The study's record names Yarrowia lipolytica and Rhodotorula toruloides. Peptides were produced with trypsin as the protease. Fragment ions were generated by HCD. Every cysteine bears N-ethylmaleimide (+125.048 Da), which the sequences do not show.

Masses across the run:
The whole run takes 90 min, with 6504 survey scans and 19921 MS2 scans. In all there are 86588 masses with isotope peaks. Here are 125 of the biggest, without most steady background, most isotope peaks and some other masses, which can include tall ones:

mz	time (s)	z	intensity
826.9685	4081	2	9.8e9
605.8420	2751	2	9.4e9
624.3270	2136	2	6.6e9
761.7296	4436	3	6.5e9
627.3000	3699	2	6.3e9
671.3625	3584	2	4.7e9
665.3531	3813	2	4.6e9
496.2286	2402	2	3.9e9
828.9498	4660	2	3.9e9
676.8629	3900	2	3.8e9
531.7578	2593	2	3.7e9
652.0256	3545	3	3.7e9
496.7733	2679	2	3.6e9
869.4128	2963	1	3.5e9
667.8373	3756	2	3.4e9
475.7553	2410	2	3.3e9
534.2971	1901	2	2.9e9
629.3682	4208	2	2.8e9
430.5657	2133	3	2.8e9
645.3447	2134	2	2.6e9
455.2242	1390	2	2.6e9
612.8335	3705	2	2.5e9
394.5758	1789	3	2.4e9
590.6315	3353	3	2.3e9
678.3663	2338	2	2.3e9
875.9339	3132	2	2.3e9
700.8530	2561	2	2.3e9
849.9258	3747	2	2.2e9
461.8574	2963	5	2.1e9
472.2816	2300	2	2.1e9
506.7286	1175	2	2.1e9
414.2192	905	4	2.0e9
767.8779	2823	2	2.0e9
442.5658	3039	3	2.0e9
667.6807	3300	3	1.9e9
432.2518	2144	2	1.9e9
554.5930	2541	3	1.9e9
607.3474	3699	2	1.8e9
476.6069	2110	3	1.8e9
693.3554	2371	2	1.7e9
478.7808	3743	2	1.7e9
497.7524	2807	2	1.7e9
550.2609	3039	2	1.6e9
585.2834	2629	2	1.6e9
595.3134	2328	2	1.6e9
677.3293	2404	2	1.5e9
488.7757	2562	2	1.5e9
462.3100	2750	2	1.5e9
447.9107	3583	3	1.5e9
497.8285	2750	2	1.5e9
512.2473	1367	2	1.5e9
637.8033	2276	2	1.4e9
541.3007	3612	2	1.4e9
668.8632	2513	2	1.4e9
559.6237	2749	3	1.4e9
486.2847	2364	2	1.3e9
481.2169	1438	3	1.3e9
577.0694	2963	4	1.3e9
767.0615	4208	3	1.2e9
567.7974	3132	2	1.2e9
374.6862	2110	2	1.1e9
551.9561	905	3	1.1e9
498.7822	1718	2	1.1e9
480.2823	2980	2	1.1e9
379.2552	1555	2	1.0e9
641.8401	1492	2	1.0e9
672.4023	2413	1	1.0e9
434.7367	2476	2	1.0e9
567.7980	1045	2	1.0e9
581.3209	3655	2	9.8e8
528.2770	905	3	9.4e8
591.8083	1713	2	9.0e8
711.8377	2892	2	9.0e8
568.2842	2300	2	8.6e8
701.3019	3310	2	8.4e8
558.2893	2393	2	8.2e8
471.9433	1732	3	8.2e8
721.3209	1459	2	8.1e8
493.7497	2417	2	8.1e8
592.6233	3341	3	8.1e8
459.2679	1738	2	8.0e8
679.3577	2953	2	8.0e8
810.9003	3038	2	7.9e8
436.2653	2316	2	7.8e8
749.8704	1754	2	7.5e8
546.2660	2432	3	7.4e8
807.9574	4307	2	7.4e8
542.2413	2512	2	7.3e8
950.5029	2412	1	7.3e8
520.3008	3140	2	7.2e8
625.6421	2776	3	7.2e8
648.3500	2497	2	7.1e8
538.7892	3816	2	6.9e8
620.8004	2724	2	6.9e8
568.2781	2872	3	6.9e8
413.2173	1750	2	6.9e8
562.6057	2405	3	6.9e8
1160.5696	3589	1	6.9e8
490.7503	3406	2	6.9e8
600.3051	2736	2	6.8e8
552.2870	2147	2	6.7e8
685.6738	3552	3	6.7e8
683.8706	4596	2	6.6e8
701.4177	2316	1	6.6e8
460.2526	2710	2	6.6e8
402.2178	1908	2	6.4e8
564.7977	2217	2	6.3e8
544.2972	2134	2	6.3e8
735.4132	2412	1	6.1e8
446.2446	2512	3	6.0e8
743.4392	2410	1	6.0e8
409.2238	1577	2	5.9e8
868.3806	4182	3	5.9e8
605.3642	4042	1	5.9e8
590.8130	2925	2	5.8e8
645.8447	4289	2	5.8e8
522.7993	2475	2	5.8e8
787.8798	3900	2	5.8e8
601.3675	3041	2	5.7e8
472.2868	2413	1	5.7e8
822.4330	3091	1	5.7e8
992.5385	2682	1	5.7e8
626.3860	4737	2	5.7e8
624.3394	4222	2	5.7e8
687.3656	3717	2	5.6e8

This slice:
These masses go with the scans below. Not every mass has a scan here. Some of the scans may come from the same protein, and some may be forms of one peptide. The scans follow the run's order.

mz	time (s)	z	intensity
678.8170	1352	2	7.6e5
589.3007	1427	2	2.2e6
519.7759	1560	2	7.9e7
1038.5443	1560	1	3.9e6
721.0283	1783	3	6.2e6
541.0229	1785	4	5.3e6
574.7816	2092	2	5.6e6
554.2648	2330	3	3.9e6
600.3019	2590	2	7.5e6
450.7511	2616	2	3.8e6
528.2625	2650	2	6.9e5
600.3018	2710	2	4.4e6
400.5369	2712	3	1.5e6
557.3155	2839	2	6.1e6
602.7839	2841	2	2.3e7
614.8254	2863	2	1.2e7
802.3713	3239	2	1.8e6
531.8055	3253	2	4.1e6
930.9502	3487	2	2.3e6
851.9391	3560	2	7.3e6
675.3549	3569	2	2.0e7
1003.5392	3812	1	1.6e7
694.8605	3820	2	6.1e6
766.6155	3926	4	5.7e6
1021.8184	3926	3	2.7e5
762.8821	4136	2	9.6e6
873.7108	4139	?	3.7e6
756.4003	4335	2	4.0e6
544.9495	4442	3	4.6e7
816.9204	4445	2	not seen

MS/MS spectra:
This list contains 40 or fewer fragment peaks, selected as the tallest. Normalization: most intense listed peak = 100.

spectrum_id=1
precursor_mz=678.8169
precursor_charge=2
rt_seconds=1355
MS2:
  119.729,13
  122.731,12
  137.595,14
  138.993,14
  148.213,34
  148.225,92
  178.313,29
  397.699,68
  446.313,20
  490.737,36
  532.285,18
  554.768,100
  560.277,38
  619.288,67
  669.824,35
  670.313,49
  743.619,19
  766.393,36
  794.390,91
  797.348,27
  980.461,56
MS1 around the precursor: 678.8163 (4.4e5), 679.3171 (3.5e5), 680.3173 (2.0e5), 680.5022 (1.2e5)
Fragment annotation: y_6 at 797.348 | b_5 at 560.277 | b_7 at 794.390 | b_7^2+ at 397.699 | b_8 at 980.461 | b_8^2+ at 490.737 | b_9^2+ at 554.768 | b_10^2+ at 619.288 | a_5 at 532.285 | a_7 at 766.393
Interpretation: RNTSTPHWQET [firm, 99%]
Source protein: BY PROTMAP: gi|647397055|emb|CDR39823.1| RHTO0S04e10198g1_1 [Rhodosporidium toruloides] (FGENESH: predicted gene_1.416, A0A0K3C7T5)

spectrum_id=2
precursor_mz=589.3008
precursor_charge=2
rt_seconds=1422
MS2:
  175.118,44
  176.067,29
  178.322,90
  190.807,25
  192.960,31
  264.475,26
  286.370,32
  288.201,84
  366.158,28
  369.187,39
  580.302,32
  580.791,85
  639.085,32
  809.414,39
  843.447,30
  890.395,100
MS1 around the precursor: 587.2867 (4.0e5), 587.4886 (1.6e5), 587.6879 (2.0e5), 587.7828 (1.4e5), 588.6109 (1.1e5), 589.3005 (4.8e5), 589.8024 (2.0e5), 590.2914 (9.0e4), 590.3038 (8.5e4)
Fragment annotation: no assignments
Interpretation: unassigned

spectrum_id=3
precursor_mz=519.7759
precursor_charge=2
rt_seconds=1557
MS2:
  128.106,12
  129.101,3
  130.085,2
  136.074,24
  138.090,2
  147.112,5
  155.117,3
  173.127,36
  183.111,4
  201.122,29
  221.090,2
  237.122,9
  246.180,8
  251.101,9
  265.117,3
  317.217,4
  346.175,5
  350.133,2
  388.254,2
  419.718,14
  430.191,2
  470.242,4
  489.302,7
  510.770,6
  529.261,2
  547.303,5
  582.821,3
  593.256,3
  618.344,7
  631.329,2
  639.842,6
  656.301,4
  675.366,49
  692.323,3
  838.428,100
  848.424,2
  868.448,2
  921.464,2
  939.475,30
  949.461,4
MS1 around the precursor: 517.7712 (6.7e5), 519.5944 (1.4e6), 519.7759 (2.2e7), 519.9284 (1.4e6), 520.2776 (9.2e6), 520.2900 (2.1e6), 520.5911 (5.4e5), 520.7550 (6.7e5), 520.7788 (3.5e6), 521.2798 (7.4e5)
Fragment annotation: y_1 at 147.112 | y_2 at 246.180 | y_3 at 317.217 | y_4 at 388.254 | y_5 at 489.302 | y_6 at 618.344 | y_7 at 675.366 | y_8 at 838.428 | y_8^2+ at 419.718 | y_9 at 939.475 | y_9^2+ at 470.242 | b_2 at 201.122 | y_1-H2O at 129.101 | y_1-NH3 at 130.085 | y_9-H2O at 921.464 | b_2-H2O at 183.111 | b_3-H2O at 346.175 | a_2 at 173.127 | precursor-H2O^2+ at 510.770 | internal-YG at 221.090 | internal-TY-CO at 237.122 | internal-TY at 265.117 | internal-YGE at 350.133 | imm. Y at 136.074
Interpretation: VTYGETAAVK [firm, 99%]
Source protein: BY PROTMAP: gi|647397055|emb|CDR39823.1| RHTO0S04e10198g1_1 [Rhodosporidium toruloides] (FGENESH: predicted gene_1.416, A0A0K3C7T5)

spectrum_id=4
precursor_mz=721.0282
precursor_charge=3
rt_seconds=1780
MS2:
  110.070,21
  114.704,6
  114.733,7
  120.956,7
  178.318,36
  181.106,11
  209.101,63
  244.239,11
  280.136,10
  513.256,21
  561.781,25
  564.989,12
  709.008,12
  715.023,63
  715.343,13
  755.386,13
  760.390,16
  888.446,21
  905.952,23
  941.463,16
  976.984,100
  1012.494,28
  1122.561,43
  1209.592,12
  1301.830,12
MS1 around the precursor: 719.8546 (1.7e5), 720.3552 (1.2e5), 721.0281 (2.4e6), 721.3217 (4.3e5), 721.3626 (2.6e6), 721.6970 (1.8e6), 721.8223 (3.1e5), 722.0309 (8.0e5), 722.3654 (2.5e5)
Fragment annotation: y_8 at 760.390 | y_10 at 888.446 | y_11^2+ at 513.256 | y_12 at 1122.561 | y_12^2+ at 561.781 | y_13 at 1209.592 | y_17^2+ at 755.386 | y_20^2+ at 905.952 | y_21^2+ at 941.463 | y_22^2+ at 976.984 | y_23^2+ at 1012.494 | b_2 at 209.101 | b_3 at 280.136 | a_2 at 181.106 | precursor-H2O^3+ at 715.023 | precursor-NH3^3+ at 715.343 | imm. H at 110.070
Interpretation: HAAATSLAASASPHGASTSGPVGR [good, 90%]
Source protein: Arf GTPase activating protein (AAT19DRAFT_12444, A0A2T0AG95)

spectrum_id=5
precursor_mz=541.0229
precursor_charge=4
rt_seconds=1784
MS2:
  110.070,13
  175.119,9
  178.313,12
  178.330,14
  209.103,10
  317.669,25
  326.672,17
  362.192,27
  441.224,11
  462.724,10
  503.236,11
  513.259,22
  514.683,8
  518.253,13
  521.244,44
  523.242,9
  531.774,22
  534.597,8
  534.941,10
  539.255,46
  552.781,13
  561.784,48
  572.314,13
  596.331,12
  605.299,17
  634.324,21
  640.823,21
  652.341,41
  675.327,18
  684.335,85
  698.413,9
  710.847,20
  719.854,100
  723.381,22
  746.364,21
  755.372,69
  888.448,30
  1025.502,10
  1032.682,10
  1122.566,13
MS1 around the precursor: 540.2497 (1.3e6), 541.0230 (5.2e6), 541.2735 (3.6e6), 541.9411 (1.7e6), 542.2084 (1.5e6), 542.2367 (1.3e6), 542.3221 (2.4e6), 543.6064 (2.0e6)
Same neutral mass as scan 4, in a different charge state and at about the same time. Shared peaks include scan 4's b_2, y_10, y_11^2+, y_12, y_12^2+ and y_17^2+.
Fragment annotation: y_1 at 175.119 | y_6 at 572.314 | y_10 at 888.448 | y_11 at 1025.502 | y_11^2+ at 513.259 | y_12 at 1122.566 | y_12^2+ at 561.784 | y_13^2+ at 605.299 | y_14^2+ at 640.823 | y_15^2+ at 684.335 | y_16^2+ at 719.854 | y_17^2+ at 755.372 | b_2 at 209.103 | b_6 at 539.255 | b_7 at 652.341 | b_7^2+ at 326.672 | b_8 at 723.381 | b_8^2+ at 362.192 | b_10^2+ at 441.224 | y_12-H2O^2+ at 552.781 | y_15-H2O^2+ at 675.327 | y_16-H2O^2+ at 710.847 | y_17-H2O^2+ at 746.364 | b_6-H2O at 521.244 | b_7-H2O at 634.324 | b_7-H2O^2+ at 317.669 | imm. H at 110.070
Interpretation: HAAATSLAASASPHGASTSGPVGR [firm, 99%]
Source protein: Arf GTPase activating protein (AAT19DRAFT_12444, A0A2T0AG95)

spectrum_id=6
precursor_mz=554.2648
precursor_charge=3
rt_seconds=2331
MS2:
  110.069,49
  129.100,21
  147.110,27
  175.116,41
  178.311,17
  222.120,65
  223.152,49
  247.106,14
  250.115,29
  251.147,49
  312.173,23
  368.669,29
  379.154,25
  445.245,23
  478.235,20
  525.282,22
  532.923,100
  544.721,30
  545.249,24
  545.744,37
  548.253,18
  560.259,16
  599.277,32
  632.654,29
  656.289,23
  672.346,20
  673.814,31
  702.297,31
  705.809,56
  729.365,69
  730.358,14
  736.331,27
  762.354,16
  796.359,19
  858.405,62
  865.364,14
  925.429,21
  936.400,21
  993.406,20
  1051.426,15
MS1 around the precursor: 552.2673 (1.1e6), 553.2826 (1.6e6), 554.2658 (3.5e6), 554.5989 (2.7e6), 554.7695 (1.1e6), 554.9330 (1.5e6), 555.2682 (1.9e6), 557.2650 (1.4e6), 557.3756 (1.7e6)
Fragment annotation: y_1 at 147.110 | y_5 at 599.277 | y_6 at 736.331 | y_6^2+ at 368.669 | y_7 at 865.364 | y_8 at 936.400 | y_9 at 1051.426 | y_12^2+ at 705.809 | y_13^2+ at 762.354 | b_2 at 251.147 | b_8 at 925.429 | b_10^2+ at 560.259 | y_1-H2O at 129.100 | y_12-CH4SO^2+ at 673.814 | y_13-CH4SO^2+ at 730.358 | a_2 at 223.152 | precursor-CH4SO^3+ at 532.923 | precursor-H2O^3+ at 548.253 | imm. H at 110.069
Interpretation: HIVM(ox)LDAEHGMYTK [firm, 99%]
Source protein: FGENESH: predicted gene_4.13 protein (FGENESH: predicted gene_4.13, A0A0K3CGT2)

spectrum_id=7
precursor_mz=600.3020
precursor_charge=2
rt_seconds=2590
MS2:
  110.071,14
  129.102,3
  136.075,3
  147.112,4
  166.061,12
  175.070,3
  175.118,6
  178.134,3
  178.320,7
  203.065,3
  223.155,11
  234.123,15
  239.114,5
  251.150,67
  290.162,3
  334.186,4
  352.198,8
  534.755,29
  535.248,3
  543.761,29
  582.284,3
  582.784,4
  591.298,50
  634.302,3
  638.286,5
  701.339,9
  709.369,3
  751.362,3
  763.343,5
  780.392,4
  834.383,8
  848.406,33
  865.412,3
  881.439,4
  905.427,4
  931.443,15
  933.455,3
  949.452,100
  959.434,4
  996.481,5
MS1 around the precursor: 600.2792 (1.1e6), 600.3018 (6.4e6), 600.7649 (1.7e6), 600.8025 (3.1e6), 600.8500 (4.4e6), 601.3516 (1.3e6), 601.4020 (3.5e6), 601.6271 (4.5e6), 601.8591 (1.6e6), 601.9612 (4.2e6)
Fragment annotation: y_1 at 175.118 | y_5 at 701.339 | y_6 at 848.406 | y_7 at 949.452 | y_8^2+ at 543.761 | b_2 at 251.150 | b_3 at 352.198 | y_7-H2O at 931.443 | y_8-H2O^2+ at 534.755 | y_8-NH3^2+ at 535.248 | b_3-H2O at 334.186 | a_2 at 223.155 | precursor-H2O^2+ at 591.298 | internal-HT at 239.114 | imm. H at 110.071
Interpretation: LHTFCVAQR [firm, 99%]
Source protein: Non-structural maintenance of chromosomes element 1 homolog (FGENESH: predicted gene_1.438, A0A0K3C7C2)

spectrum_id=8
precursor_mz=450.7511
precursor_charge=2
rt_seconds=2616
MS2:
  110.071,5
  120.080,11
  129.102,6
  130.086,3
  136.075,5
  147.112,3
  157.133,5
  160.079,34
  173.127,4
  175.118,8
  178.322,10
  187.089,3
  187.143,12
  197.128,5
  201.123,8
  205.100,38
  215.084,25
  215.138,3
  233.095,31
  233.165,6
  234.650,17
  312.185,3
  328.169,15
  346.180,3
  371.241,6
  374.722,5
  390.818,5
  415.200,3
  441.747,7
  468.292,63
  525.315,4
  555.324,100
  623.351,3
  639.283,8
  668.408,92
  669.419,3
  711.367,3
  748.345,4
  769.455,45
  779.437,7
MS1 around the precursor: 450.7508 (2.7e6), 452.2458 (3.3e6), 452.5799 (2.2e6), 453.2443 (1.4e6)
Fragment annotation: y_1 at 175.118 | y_3 at 371.241 | y_4 at 468.292 | y_4^2+ at 234.650 | y_5 at 555.324 | y_6 at 668.408 | y_7 at 769.455 | b_2 at 233.095 | b_3 at 346.180 | b_2-H2O at 215.084 | b_3-H2O at 328.169 | b_4-H2O at 415.200 | a_2 at 205.100 | precursor-H2O^2+ at 441.747 | internal-IS-CO at 173.127 | internal-TI-CO at 187.143 | internal-PV at 197.128 | internal-IS at 201.123 | internal-TI at 215.138
Interpretation: MTISPPVR [firm, 99%]
Source protein: Proteophosphoglycan ppg4 (FGENESH: predicted gene_9.214, A0A0K3CK07)

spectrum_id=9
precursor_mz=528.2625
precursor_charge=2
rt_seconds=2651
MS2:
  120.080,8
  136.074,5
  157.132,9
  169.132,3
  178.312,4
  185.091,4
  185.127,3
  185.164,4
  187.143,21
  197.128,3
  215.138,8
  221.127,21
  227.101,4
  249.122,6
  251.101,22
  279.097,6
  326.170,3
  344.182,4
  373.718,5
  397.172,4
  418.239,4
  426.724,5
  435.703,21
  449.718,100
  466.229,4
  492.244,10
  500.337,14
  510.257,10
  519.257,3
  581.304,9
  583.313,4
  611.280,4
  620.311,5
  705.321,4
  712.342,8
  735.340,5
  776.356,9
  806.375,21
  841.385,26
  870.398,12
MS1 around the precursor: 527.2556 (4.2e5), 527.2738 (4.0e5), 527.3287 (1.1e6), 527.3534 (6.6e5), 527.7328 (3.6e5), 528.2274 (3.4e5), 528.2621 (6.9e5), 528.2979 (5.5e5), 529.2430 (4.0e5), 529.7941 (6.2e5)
Fragment annotation: y_4 at 418.239 | y_5 at 581.304 | y_6 at 712.342 | y_7 at 841.385 | b_2 at 215.138 | b_3 at 344.182 | b_2-H2O at 197.128 | b_3-H2O at 326.170 | b_7-H2O at 806.375 | a_2 at 187.143 | precursor-H2O^2+ at 519.257 | imm. Y at 136.074
Interpretation: TLEMYVSGR [firm, 99%]
Source protein: isoleucine--tRNA ligase (FGENESH: predicted gene_7.413, A0A0K3CHQ3)

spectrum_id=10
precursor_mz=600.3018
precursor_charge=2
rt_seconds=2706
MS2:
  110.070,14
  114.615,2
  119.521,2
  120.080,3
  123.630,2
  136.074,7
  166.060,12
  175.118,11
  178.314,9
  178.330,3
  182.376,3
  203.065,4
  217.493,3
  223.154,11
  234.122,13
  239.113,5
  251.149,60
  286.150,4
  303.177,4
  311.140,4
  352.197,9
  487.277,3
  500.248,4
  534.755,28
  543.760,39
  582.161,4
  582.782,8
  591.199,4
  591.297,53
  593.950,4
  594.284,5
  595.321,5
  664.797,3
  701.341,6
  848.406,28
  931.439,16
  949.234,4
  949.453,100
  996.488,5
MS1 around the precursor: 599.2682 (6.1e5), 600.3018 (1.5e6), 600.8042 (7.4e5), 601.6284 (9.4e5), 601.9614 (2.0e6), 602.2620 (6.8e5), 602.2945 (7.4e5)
The same precursor as scan 7, but 2 min later. The peaks in common include scan 7's b_2, b_3, y_1, y_5, y_6, y_7 and y_8^2+.
Fragment annotation: y_1 at 175.118 | y_2 at 303.177 | y_5 at 701.341 | y_6 at 848.406 | y_7 at 949.453 | y_8^2+ at 543.760 | b_2 at 251.149 | b_3 at 352.197 | y_2-NH3 at 286.150 | y_7-H2O at 931.439 | y_8-H2O^2+ at 534.755 | a_2 at 223.154 | precursor-H2O^2+ at 591.297 | internal-HT at 239.113 | imm. H at 110.070 | imm. F at 120.080
Interpretation: LHTFCVAQR [firm, 99%]
Source protein: Non-structural maintenance of chromosomes element 1 homolog (FGENESH: predicted gene_1.438, A0A0K3C7C2)

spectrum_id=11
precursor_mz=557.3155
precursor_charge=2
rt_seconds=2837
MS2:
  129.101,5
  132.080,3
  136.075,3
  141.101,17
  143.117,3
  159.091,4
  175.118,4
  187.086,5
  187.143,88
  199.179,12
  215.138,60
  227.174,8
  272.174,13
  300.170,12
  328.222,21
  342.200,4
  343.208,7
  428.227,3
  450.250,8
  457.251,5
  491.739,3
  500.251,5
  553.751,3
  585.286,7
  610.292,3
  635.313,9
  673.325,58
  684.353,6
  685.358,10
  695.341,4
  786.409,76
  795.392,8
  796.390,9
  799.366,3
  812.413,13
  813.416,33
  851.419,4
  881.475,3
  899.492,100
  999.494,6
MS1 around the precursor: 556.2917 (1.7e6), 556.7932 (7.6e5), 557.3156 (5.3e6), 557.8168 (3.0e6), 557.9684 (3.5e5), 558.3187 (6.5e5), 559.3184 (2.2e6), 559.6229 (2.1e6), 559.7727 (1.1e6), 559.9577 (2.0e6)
Fragment annotation: y_1 at 175.118 | y_3 at 343.208 | y_4 at 457.251 | y_6 at 673.325 | y_7 at 786.409 | y_8 at 899.492 | y_8^2+ at 450.250 | b_2 at 215.138 | b_3 at 328.222 | y_8-H2O at 881.475 | a_2 at 187.143 | internal-II-CO at 199.179 | internal-II at 227.174 | internal-ILD at 342.200
Interpretation: TIILDTNPAR [firm, 99%]
Source protein: Mitochondrial import inner membrane translocase subunit TIM50 (FGENESH: predicted gene_8.261, A0A0K3CJ73)
Likely interfering peptide: LWQVYSTSK (2+, m/z 556.29): b_2 at 300.170 | b_3 at 428.227 | y_5 at 585.286 | y_6 at 684.353 | y_7 at 812.413

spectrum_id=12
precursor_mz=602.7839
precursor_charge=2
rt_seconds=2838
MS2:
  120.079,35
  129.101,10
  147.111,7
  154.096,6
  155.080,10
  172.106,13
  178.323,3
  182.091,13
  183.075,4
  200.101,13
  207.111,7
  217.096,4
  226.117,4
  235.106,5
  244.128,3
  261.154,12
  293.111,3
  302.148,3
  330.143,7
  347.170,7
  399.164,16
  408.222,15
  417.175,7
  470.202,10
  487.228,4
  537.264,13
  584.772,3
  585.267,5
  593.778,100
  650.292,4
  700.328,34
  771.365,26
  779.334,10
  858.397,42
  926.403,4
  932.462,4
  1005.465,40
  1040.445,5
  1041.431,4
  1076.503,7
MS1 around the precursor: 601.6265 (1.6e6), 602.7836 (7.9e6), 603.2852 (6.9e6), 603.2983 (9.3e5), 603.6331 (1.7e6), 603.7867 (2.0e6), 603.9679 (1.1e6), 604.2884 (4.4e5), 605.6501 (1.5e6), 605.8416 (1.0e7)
Fragment annotation: y_1 at 147.111 | y_2 at 261.154 | y_3 at 408.222 | y_4 at 537.264 | y_5 at 700.328 | y_6 at 771.365 | y_7 at 858.397 | y_8 at 1005.465 | y_9 at 1076.503 | b_2 at 200.101 | b_3 at 347.170 | y_1-H2O at 129.101 | y_2-NH3 at 244.128 | b_2-H2O at 182.091 | b_2-NH3 at 183.075 | b_3-NH3 at 330.143 | b_4-NH3 at 417.175 | b_5-H2O at 487.228 | b_6-H2O at 650.292 | b_7-H2O at 779.334 | b_8-H2O at 926.403 | b_9-H2O at 1040.445 | b_9-NH3 at 1041.431 | a_2 at 172.106 | precursor-H2O^2+ at 593.778 | internal-FS-CO at 207.111 | internal-FS-H2O at 217.096 | internal-FS at 235.106 | internal-YE at 293.111 | imm. F at 120.079
Interpretation: QAFSAYEFNK [firm, 99%]
Source protein: isoleucine--tRNA ligase (FGENESH: predicted gene_7.413, A0A0K3CHQ3)

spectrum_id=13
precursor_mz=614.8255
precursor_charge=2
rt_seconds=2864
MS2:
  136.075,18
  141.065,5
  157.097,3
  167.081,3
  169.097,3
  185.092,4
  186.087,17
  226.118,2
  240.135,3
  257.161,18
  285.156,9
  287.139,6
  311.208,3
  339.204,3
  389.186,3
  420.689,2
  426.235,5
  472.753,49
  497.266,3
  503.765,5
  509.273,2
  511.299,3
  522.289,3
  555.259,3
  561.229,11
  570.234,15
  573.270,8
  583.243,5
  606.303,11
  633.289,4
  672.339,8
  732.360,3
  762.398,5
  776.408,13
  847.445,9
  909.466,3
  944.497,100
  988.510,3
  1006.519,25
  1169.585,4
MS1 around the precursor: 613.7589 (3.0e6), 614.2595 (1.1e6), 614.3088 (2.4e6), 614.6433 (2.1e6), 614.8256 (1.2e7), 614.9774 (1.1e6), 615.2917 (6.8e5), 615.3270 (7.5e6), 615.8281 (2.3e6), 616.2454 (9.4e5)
Fragment annotation: y_6 at 606.303 | y_8 at 776.408 | y_9 at 847.445 | y_10 at 944.497 | y_10^2+ at 472.753 | y_11^2+ at 522.289 | b_3 at 186.087 | b_4 at 285.156 | a_4 at 257.161 | internal-PA at 169.097 | internal-PAG at 226.118 | internal-AVPA at 339.204 | internal-PAGIS at 426.235
Interpretation: GGAVPAGISAAAMR [good, 90%]
Source protein: RHTO0S15e05028g1_1 (RHTO0S_15e05028g, A0A061BDJ0)

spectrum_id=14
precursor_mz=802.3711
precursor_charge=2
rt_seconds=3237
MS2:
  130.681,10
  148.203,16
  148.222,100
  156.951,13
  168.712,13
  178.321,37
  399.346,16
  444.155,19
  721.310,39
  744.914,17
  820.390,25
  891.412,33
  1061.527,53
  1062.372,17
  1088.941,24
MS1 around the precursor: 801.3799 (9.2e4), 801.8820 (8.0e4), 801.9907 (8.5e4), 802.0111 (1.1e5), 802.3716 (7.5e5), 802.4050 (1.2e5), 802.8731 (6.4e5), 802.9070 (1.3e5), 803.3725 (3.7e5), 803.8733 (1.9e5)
Fragment annotation: y_7 at 721.310 | y_8 at 820.390 | y_9 at 891.412 | y_11 at 1061.527 | b_4 at 444.155
Interpretation: SCGAVGLAVGGTDESR [good, 90%]
Source protein: FAD dependent oxidoreductase (FGENESH: predicted gene_5.39, A0A0K3CCI9)

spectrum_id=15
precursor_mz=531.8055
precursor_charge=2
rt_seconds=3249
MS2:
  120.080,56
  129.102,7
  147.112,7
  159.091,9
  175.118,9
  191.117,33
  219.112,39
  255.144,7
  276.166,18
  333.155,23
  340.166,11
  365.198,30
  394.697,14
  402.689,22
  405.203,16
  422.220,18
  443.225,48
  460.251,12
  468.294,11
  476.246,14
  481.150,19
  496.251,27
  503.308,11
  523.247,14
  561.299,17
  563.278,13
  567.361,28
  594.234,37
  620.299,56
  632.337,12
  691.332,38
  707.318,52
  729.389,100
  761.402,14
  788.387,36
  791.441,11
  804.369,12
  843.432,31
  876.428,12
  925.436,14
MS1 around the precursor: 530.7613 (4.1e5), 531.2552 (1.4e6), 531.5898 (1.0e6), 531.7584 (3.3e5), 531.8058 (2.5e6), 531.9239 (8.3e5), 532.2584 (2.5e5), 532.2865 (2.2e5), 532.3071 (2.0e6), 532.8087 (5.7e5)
Fragment annotation: y_1 at 175.118 | y_4 at 468.294 | y_5 at 567.361 | b_4 at 496.251 | b_7 at 791.441 | y_2-NH3 at 255.144
Interpretation: (pyro)-QRIDVPVPR [fair, 70%]
Source protein: Protein DOM34 homolog (RHTO0S_25e01772g, A0A061BQJ9), if the peptide is right
Likely interfering peptide: DCHLIPPAGSAETR (3+, m/z 531.25): y_2 at 276.166 | y_4 at 476.246 | b_3 at 481.150 | y_5 at 563.278 | b_4 at 594.234 | y_6 at 620.299 | y_7 at 691.332 | b_5 at 707.318 | y_8 at 788.387 | b_6 at 804.369

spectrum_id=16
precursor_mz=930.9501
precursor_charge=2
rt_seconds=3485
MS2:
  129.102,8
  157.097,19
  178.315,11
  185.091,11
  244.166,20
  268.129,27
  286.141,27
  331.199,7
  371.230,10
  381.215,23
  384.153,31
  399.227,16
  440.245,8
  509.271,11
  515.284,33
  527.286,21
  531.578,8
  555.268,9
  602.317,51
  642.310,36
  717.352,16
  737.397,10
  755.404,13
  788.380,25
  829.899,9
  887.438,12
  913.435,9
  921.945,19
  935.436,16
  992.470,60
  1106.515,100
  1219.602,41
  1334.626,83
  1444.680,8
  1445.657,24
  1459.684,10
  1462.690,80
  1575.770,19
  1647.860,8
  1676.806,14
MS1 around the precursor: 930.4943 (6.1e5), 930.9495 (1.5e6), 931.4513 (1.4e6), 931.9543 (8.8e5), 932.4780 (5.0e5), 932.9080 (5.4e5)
Fragment annotation: y_2 at 244.166 | y_3 at 331.199 | y_5 at 515.284 | y_6 at 602.317 | y_7 at 717.352 | y_8 at 788.380 | y_10 at 992.470 | y_11 at 1106.515 | y_12 at 1219.602 | y_13 at 1334.626 | y_14 at 1462.690 | y_15 at 1575.770 | y_16 at 1676.806 | y_17^2+ at 887.438 | b_2 at 185.091 | b_3 at 286.141 | b_4 at 399.227 | b_5 at 527.286 | b_6 at 642.310 | b_7 at 755.404 | y_1-H2O at 129.102 | y_14-H2O at 1444.680 | y_14-NH3 at 1445.657 | y_16-H2O^2+ at 829.899 | b_3-H2O at 268.129 | b_4-H2O at 381.215 | b_5-H2O at 509.271 | a_2 at 157.097 | a_4 at 371.230 | precursor-H2O^2+ at 921.945
Interpretation: SPTLQDINGFADSPSSPK [firm, 99%]
Source protein: Arf GTPase activating protein (AAT19DRAFT_12444, A0A2T0AG95)

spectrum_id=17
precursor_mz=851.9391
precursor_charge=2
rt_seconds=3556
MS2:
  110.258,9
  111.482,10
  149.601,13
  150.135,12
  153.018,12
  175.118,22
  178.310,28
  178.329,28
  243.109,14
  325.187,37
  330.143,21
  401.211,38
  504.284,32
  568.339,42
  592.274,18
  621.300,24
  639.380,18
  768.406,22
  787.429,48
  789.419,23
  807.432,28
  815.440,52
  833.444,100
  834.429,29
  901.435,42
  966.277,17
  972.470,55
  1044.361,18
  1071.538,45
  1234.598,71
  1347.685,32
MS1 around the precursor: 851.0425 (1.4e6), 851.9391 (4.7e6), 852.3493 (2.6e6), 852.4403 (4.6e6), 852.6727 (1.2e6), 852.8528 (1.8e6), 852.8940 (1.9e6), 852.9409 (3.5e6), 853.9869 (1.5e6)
Fragment annotation: y_1 at 175.118 | y_3 at 401.211 | y_8 at 901.435 | y_9 at 972.470 | y_10 at 1071.538 | y_11 at 1234.598 | y_12 at 1347.685 | b_3 at 243.109
Interpretation: ANGLIYVAGENSIPER [firm, 99%]
Source protein: FAD dependent oxidoreductase (FGENESH: predicted gene_5.39, A0A0K3CCI9)

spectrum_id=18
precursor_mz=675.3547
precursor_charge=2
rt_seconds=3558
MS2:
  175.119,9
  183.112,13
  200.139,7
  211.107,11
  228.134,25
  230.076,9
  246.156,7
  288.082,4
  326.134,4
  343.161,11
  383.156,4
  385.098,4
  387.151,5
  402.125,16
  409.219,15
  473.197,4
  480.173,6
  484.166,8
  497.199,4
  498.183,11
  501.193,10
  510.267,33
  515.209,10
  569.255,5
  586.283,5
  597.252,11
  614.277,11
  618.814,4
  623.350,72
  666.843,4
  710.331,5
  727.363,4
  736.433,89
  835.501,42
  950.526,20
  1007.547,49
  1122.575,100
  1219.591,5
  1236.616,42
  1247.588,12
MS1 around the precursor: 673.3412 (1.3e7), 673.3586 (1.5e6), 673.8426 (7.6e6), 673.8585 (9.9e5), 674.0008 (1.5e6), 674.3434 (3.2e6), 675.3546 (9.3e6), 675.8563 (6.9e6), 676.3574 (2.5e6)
Fragment annotation: y_1 at 175.119 | y_2 at 246.156 | y_3 at 409.219 | y_4 at 510.267 | y_5 at 623.350 | y_6 at 736.433 | y_7 at 835.501 | y_8 at 950.526 | y_9 at 1007.547 | y_10 at 1122.575 | y_11 at 1236.616 | y_11^2+ at 618.814 | b_2 at 228.134 | b_3 at 343.161 | b_5 at 515.209 | b_6 at 614.277 | b_7 at 727.363 | y_11-NH3 at 1219.591 | b_2-NH3 at 211.107 | b_3-NH3 at 326.134 | b_4-NH3 at 383.156 | b_5-H2O at 497.199 | b_5-NH3 at 498.183 | b_6-NH3 at 597.252 | b_7-NH3 at 710.331 | a_2 at 200.139 | a_6 at 586.283 | precursor-NH3^2+ at 666.843 | internal-ND at 230.076 | internal-DGD at 288.082 | internal-DGDV at 387.151 | internal-NDGD at 402.125
Interpretation: INDGDVILTYAR [firm, 99%]
Source protein: Translation initiation factor eIF2B subunit delta (RHTO0S_03e02454g, A0A061AKJ0)

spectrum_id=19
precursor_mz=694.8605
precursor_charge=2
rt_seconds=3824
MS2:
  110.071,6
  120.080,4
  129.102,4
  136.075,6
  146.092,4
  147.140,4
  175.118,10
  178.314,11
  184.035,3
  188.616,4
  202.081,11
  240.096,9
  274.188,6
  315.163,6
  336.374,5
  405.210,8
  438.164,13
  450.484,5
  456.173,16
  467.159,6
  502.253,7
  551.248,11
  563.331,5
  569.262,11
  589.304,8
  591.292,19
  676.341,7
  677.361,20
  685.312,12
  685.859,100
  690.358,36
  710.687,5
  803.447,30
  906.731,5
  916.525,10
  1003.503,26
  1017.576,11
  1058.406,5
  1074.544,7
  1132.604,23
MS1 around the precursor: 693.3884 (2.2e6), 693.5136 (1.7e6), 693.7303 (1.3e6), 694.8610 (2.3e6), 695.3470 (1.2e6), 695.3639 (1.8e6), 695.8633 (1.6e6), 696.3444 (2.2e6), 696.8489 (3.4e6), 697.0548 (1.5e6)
Fragment annotation: y_1 at 175.118 | y_3 at 405.210 | y_4 at 591.292 | y_5 at 690.358 | y_6 at 803.447 | y_7 at 916.525 | y_8 at 1017.576 | y_9 at 1132.604 | b_2-NH3 at 240.096 | b_4-NH3 at 456.173 | b_5-NH3 at 569.262 | precursor-H2O^2+ at 685.859
Interpretation: QQDTLIVWTER [firm, 99%]
Source protein: BY PROTMAP: gi|472587306|gb|EMS24805.1| DUF625 domain protein [Rhodosporidium toruloides NP11] gi|647401233|emb|CDR47330.1| RHTO0S14e02234g1_1 [Rhodosporidium toruloides] (FGENESH: predicted gene_2.593, A0A0K3C9I4)

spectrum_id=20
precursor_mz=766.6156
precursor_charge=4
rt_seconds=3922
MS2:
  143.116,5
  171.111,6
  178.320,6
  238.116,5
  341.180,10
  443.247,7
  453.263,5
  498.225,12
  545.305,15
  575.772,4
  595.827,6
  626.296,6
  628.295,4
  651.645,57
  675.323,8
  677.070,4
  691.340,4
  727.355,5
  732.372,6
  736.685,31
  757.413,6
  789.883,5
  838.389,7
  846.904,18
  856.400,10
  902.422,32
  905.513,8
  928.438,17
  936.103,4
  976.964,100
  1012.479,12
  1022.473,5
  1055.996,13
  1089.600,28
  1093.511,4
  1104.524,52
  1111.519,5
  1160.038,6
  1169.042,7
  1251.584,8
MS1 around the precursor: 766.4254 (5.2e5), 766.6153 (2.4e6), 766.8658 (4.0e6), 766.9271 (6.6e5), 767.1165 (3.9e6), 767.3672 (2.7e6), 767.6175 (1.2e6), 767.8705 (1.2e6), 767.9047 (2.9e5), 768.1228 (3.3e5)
Fragment annotation: y_10^2+ at 575.772 | y_11 at 1251.584 | y_11^2+ at 626.296 | y_13^2+ at 732.372 | y_14^2+ at 789.883 | y_15^2+ at 846.904 | y_16^2+ at 928.438 | y_17^2+ at 976.964 | y_17^3+ at 651.645 | y_18^2+ at 1012.479 | y_18^3+ at 675.323 | y_19^2+ at 1055.996 | y_20^2+ at 1104.524 | y_20^3+ at 736.685 | y_21^2+ at 1169.042 | y_25^3+ at 902.422 | y_26^3+ at 936.103 | b_2 at 171.111 | b_7 at 628.295 | b_8 at 727.355 | b_9 at 856.400 | b_12 at 1111.519 | y_21-H2O^2+ at 1160.038 | b_4-H2O at 341.180 | b_9-H2O at 838.389 | b_11-H2O at 1022.473 | b_12-H2O at 1093.511 | a_2 at 143.116
Interpretation: VASTPDGVEPSAPYNDLVTHGMVLDEHGR [firm, 99%]
Source protein: isoleucine--tRNA ligase (FGENESH: predicted gene_7.413, A0A0K3CHQ3)

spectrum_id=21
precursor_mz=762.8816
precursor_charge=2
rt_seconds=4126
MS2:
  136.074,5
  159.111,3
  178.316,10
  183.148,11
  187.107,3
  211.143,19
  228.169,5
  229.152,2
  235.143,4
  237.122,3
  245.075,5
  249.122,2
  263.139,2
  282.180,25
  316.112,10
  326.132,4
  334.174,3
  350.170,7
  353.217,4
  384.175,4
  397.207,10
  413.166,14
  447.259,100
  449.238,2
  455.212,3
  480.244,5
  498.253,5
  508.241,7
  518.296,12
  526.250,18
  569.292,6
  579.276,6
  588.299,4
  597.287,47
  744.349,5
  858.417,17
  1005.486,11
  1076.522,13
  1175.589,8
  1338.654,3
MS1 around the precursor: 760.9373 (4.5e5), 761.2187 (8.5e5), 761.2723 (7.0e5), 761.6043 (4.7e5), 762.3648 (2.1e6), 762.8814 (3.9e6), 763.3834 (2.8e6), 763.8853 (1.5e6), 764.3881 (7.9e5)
Fragment annotation: y_8 at 858.417 | y_9 at 1005.486 | y_10 at 1076.522 | y_11 at 1175.589 | y_11^2+ at 588.299 | y_12 at 1338.654 | b_2 at 187.107 | b_3 at 350.170 | b_4 at 449.238 | a_2 at 159.111 | imm. Y at 136.074
Interpretation: SVYVAFPVEDVGDK [good, 90%]
Source protein: isoleucine--tRNA ligase (FGENESH: predicted gene_7.413, A0A0K3CHQ3)

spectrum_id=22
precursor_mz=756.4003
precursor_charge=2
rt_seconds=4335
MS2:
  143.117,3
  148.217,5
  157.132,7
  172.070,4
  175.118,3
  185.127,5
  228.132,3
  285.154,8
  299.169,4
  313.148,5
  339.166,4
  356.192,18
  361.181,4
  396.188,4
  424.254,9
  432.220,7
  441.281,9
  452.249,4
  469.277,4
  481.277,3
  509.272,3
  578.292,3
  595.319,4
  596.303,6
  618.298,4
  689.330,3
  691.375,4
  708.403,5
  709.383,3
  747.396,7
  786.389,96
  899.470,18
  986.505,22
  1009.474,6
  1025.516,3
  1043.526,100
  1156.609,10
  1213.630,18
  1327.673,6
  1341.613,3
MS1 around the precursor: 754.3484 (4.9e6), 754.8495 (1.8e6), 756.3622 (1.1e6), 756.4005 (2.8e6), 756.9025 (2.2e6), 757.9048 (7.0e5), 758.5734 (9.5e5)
Fragment annotation: y_1 at 175.118 | y_3 at 361.181 | y_4 at 432.220 | y_5 at 618.298 | y_6 at 689.330 | y_7 at 786.389 | y_8 at 899.470 | y_9 at 986.505 | y_10 at 1043.526 | y_11 at 1156.609 | y_12 at 1213.630 | y_13 at 1327.673 | b_2 at 185.127 | b_3 at 299.169 | b_4 at 356.192 | b_5 at 469.277 | y_10-H2O at 1025.516 | b_4-NH3 at 339.166 | b_5-NH3 at 452.249 | b_6-NH3 at 509.272 | b_7-H2O at 595.319 | b_7-NH3 at 596.303 | b_8-H2O at 708.403 | b_8-NH3 at 709.383 | a_2 at 157.132 | a_5 at 441.281 | precursor-H2O^2+ at 747.396 | internal-NG at 172.070 | internal-LN at 228.132 | internal-LNG at 285.154
Interpretation: ALNGLGSLPAWAGER [firm, 99%]
Source protein: dolichol kinase (RHTO0S_03e09472g, A0A061AUQ0)

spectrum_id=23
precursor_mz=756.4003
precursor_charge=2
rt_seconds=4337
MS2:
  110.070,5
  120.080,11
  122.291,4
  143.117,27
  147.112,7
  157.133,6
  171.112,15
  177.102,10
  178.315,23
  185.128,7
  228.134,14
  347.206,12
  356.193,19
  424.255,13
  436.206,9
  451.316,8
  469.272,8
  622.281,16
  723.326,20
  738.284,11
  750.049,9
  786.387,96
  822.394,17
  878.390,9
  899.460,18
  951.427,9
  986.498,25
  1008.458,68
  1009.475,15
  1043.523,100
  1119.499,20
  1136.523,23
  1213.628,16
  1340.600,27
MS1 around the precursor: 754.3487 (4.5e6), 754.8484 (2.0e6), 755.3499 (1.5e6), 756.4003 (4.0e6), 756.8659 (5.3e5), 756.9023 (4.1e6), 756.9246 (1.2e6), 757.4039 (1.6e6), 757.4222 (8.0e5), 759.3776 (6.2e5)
The same precursor as scan 22 and at about the same time. The peaks in common include that scan's b_2, b_4, b_5, y_7, y_8, y_9, y_10 and y_12.
Fragment annotation: y_7 at 786.387 | y_8 at 899.460 | y_9 at 986.498 | y_10 at 1043.523 | y_12 at 1213.628 | b_2 at 185.128 | b_4 at 356.193 | b_5 at 469.272 | a_2 at 157.133
Interpretation: ALNGLGSLPAWAGER [firm, 99%]
Source protein: dolichol kinase (RHTO0S_03e09472g, A0A061AUQ0)
Likely interfering peptide: AVGFQGEVTWDSSK (2+, m/z 755.86): y_1 at 147.112 | b_2 at 171.112 | b_3 at 228.134 | y_5 at 622.281 | y_6 at 723.326 | y_7 at 822.394 | y_9 at 1008.458 | y_10 at 1136.523 | y_12 at 1340.600

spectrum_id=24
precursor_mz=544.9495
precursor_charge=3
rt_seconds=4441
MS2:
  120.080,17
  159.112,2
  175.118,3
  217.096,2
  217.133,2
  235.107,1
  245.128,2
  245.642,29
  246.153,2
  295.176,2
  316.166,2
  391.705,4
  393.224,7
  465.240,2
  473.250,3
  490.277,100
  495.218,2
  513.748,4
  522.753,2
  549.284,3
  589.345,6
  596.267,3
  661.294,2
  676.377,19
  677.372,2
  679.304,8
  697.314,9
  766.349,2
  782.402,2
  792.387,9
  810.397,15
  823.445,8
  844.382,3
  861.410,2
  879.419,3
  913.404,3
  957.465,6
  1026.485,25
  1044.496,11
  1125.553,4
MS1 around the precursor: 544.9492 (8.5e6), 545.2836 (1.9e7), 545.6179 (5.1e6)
Fragment annotation: y_1 at 175.118 | y_2 at 246.153 | y_3 at 393.224 | y_4 at 490.277 | y_4^2+ at 245.642 | y_5 at 589.345 | y_5^2+ at 295.176 | y_6 at 676.377 | y_7 at 823.445 | b_4 at 495.218 | b_5 at 596.267 | b_6 at 697.314 | b_7 at 810.397 | b_8 at 957.465 | b_9 at 1044.496 | b_9^2+ at 522.753 | y_4-NH3 at 473.250 | b_6-H2O at 679.304 | b_7-H2O at 792.387 | b_9-H2O at 1026.485 | b_9-H2O^2+ at 513.748 | b_10-H2O at 1125.553 | a_7 at 782.402 | internal-FS-H2O at 217.096 | internal-PF-CO at 217.133 | internal-FS at 235.107 | internal-PF at 245.128 | internal-PFA at 316.166 | imm. F at 120.080
Interpretation: LDEHTTIFSVPFAR [firm, 99%]
Source protein: FGENESH: predicted gene_4.13 protein (FGENESH: predicted gene_4.13, A0A0K3CGT2)

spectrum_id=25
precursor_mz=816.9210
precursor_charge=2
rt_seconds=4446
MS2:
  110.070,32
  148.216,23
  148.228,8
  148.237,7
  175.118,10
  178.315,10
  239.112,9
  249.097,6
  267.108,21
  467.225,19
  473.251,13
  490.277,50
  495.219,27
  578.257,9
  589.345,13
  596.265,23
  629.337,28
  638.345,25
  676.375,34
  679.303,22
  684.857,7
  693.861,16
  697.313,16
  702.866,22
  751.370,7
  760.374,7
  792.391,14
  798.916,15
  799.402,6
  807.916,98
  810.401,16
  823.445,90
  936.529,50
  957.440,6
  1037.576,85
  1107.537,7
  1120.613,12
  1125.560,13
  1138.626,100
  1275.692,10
The same neutral mass as scan 24, at another charge and at about the same time. Recurring here: scan 24's b_5, b_6, b_7, y_1, y_4, y_5, y_6 and y_7.
Fragment annotation: y_1 at 175.118 | y_4 at 490.277 | y_5 at 589.345 | y_6 at 676.375 | y_7 at 823.445 | y_8 at 936.529 | y_9 at 1037.576 | y_10 at 1138.626 | y_11 at 1275.692 | y_11^2+ at 638.345 | y_12^2+ at 702.866 | y_13^2+ at 760.374 | b_4 at 495.219 | b_5 at 596.265 | b_6 at 697.313 | b_7 at 810.401 | y_4-NH3 at 473.251 | y_10-H2O at 1120.613 | y_11-H2O^2+ at 629.337 | y_12-H2O^2+ at 693.861 | y_13-H2O^2+ at 751.370 | b_5-H2O at 578.257 | b_6-H2O at 679.303 | b_7-H2O at 792.391 | b_10-H2O at 1125.560 | a_4 at 467.225 | precursor-H2O^2+ at 807.916 | internal-HT at 239.112 | internal-EH-H2O at 249.097 | internal-EH at 267.108 | imm. H at 110.070
Interpretation: LDEHTTIFSVPFAR [firm, 99%]
Source protein: FGENESH: predicted gene_4.13 protein (FGENESH: predicted gene_4.13, A0A0K3CGT2)

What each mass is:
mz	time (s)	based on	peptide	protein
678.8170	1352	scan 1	RNTSTPHWQET	BY PROTMAP: gi|647397055|emb|CDR39823.1| RHTO0S04e10198g1_1 [Rhodosporidium toruloides] (A0A0K3C7T5)
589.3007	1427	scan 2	unknown	-
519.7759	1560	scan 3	VTYGETAAVK	BY PROTMAP: gi|647397055|emb|CDR39823.1| RHTO0S04e10198g1_1 [Rhodosporidium toruloides] (A0A0K3C7T5)
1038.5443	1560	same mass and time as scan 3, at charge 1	VTYGETAAVK	BY PROTMAP: gi|647397055|emb|CDR39823.1| RHTO0S04e10198g1_1 [Rhodosporidium toruloides] (A0A0K3C7T5)
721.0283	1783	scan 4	HAAATSLAASASPHGASTSGPVGR	Arf GTPase activating protein (A0A2T0AG95)
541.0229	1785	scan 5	HAAATSLAASASPHGASTSGPVGR	Arf GTPase activating protein (A0A2T0AG95)
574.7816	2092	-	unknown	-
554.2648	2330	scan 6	HIVM(ox)LDAEHGMYTK	FGENESH: predicted gene_4.13 protein (A0A0K3CGT2)
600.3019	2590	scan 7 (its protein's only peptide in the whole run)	LHTFCVAQR	Non-structural maintenance of chromosomes element 1 homolog (A0A0K3C7C2) (rests on one peptide)
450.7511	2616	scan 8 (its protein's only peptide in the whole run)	MTISPPVR	Proteophosphoglycan ppg4 (A0A0K3CK07) (rests on one peptide)
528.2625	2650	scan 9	TLEMYVSGR	isoleucine--tRNA ligase (A0A0K3CHQ3)
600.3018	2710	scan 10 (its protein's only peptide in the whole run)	LHTFCVAQR	Non-structural maintenance of chromosomes element 1 homolog (A0A0K3C7C2) (rests on one peptide)
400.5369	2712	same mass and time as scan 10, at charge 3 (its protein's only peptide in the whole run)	LHTFCVAQR	Non-structural maintenance of chromosomes element 1 homolog (A0A0K3C7C2) (rests on one peptide)
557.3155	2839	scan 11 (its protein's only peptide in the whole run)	TIILDTNPAR	Mitochondrial import inner membrane translocase subunit TIM50 (A0A0K3CJ73) (rests on one peptide)
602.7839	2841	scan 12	QAFSAYEFNK	isoleucine--tRNA ligase (A0A0K3CHQ3)
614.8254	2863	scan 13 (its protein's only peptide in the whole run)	GGAVPAGISAAAMR	RHTO0S15e05028g1_1 (A0A061BDJ0) (rests on one peptide)
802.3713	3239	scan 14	SCGAVGLAVGGTDESR	FAD dependent oxidoreductase (A0A0K3CCI9)
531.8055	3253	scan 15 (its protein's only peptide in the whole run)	(pyro)-QRIDVPVPR (uncertain)	Protein DOM34 homolog (A0A061BQJ9), if the peptide is right (rests on one peptide)
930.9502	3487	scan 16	SPTLQDINGFADSPSSPK	Arf GTPase activating protein (A0A2T0AG95)
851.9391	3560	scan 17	ANGLIYVAGENSIPER	FAD dependent oxidoreductase (A0A0K3CCI9)
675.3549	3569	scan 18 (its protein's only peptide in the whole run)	INDGDVILTYAR	Translation initiation factor eIF2B subunit delta (A0A061AKJ0) (rests on one peptide)
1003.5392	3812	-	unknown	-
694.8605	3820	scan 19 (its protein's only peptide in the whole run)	QQDTLIVWTER	BY PROTMAP: gi|472587306|gb|EMS24805.1| DUF625 domain protein [Rhodosporidium toruloides NP11] gi|647401233|emb|CDR47330.1| RHTO0S14e02234g1_1 [Rhodosporidium toruloides] (A0A0K3C9I4) (rests on one peptide)
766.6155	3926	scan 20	VASTPDGVEPSAPYNDLVTHGMVLDEHGR	isoleucine--tRNA ligase (A0A0K3CHQ3)
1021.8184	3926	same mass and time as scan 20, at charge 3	VASTPDGVEPSAPYNDLVTHGMVLDEHGR	isoleucine--tRNA ligase (A0A0K3CHQ3)
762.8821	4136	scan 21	SVYVAFPVEDVGDK	isoleucine--tRNA ligase (A0A0K3CHQ3)
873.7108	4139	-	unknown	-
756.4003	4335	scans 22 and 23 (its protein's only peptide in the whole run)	ALNGLGSLPAWAGER	dolichol kinase (A0A061AUQ0) (rests on one peptide)
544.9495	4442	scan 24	LDEHTTIFSVPFAR	FGENESH: predicted gene_4.13 protein (A0A0K3CGT2)
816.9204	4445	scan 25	LDEHTTIFSVPFAR	FGENESH: predicted gene_4.13 protein (A0A0K3CGT2)

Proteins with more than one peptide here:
- Scans 1 and 3: 2 peptides of BY PROTMAP: gi|647397055|emb|CDR39823.1| RHTO0S04e10198g1_1 [Rhodosporidium toruloides] (FGENESH: predicted gene_1.416, A0A0K3C7T5). These scans cover residues 516-526 and 1424-1433 of its 1553 residues.
- Scans 4, 5 and 16: 2 peptides of Arf GTPase activating protein (AAT19DRAFT_12444, A0A2T0AG95). These scans cover residues 11-34 and 565-582 of its 907 residues.
- Scans 6, 24 and 25: 2 peptides of FGENESH: predicted gene_4.13 protein (FGENESH: predicted gene_4.13, A0A0K3CGT2). These scans cover residues 22-35 and 79-92 of its 266 residues.
- Scans 9, 12, 20 and 21: 4 peptides of isoleucine--tRNA ligase (FGENESH: predicted gene_7.413, A0A0K3CHQ3). These scans cover residues 255-268, 530-538, 677-705 and 812-821 of its 1081 residues.
- Scans 14 and 17: 2 peptides of FAD dependent oxidoreductase (FGENESH: predicted gene_5.39, A0A0K3CCI9). These scans cover residues 95-110 and 327-342 of its 465 residues.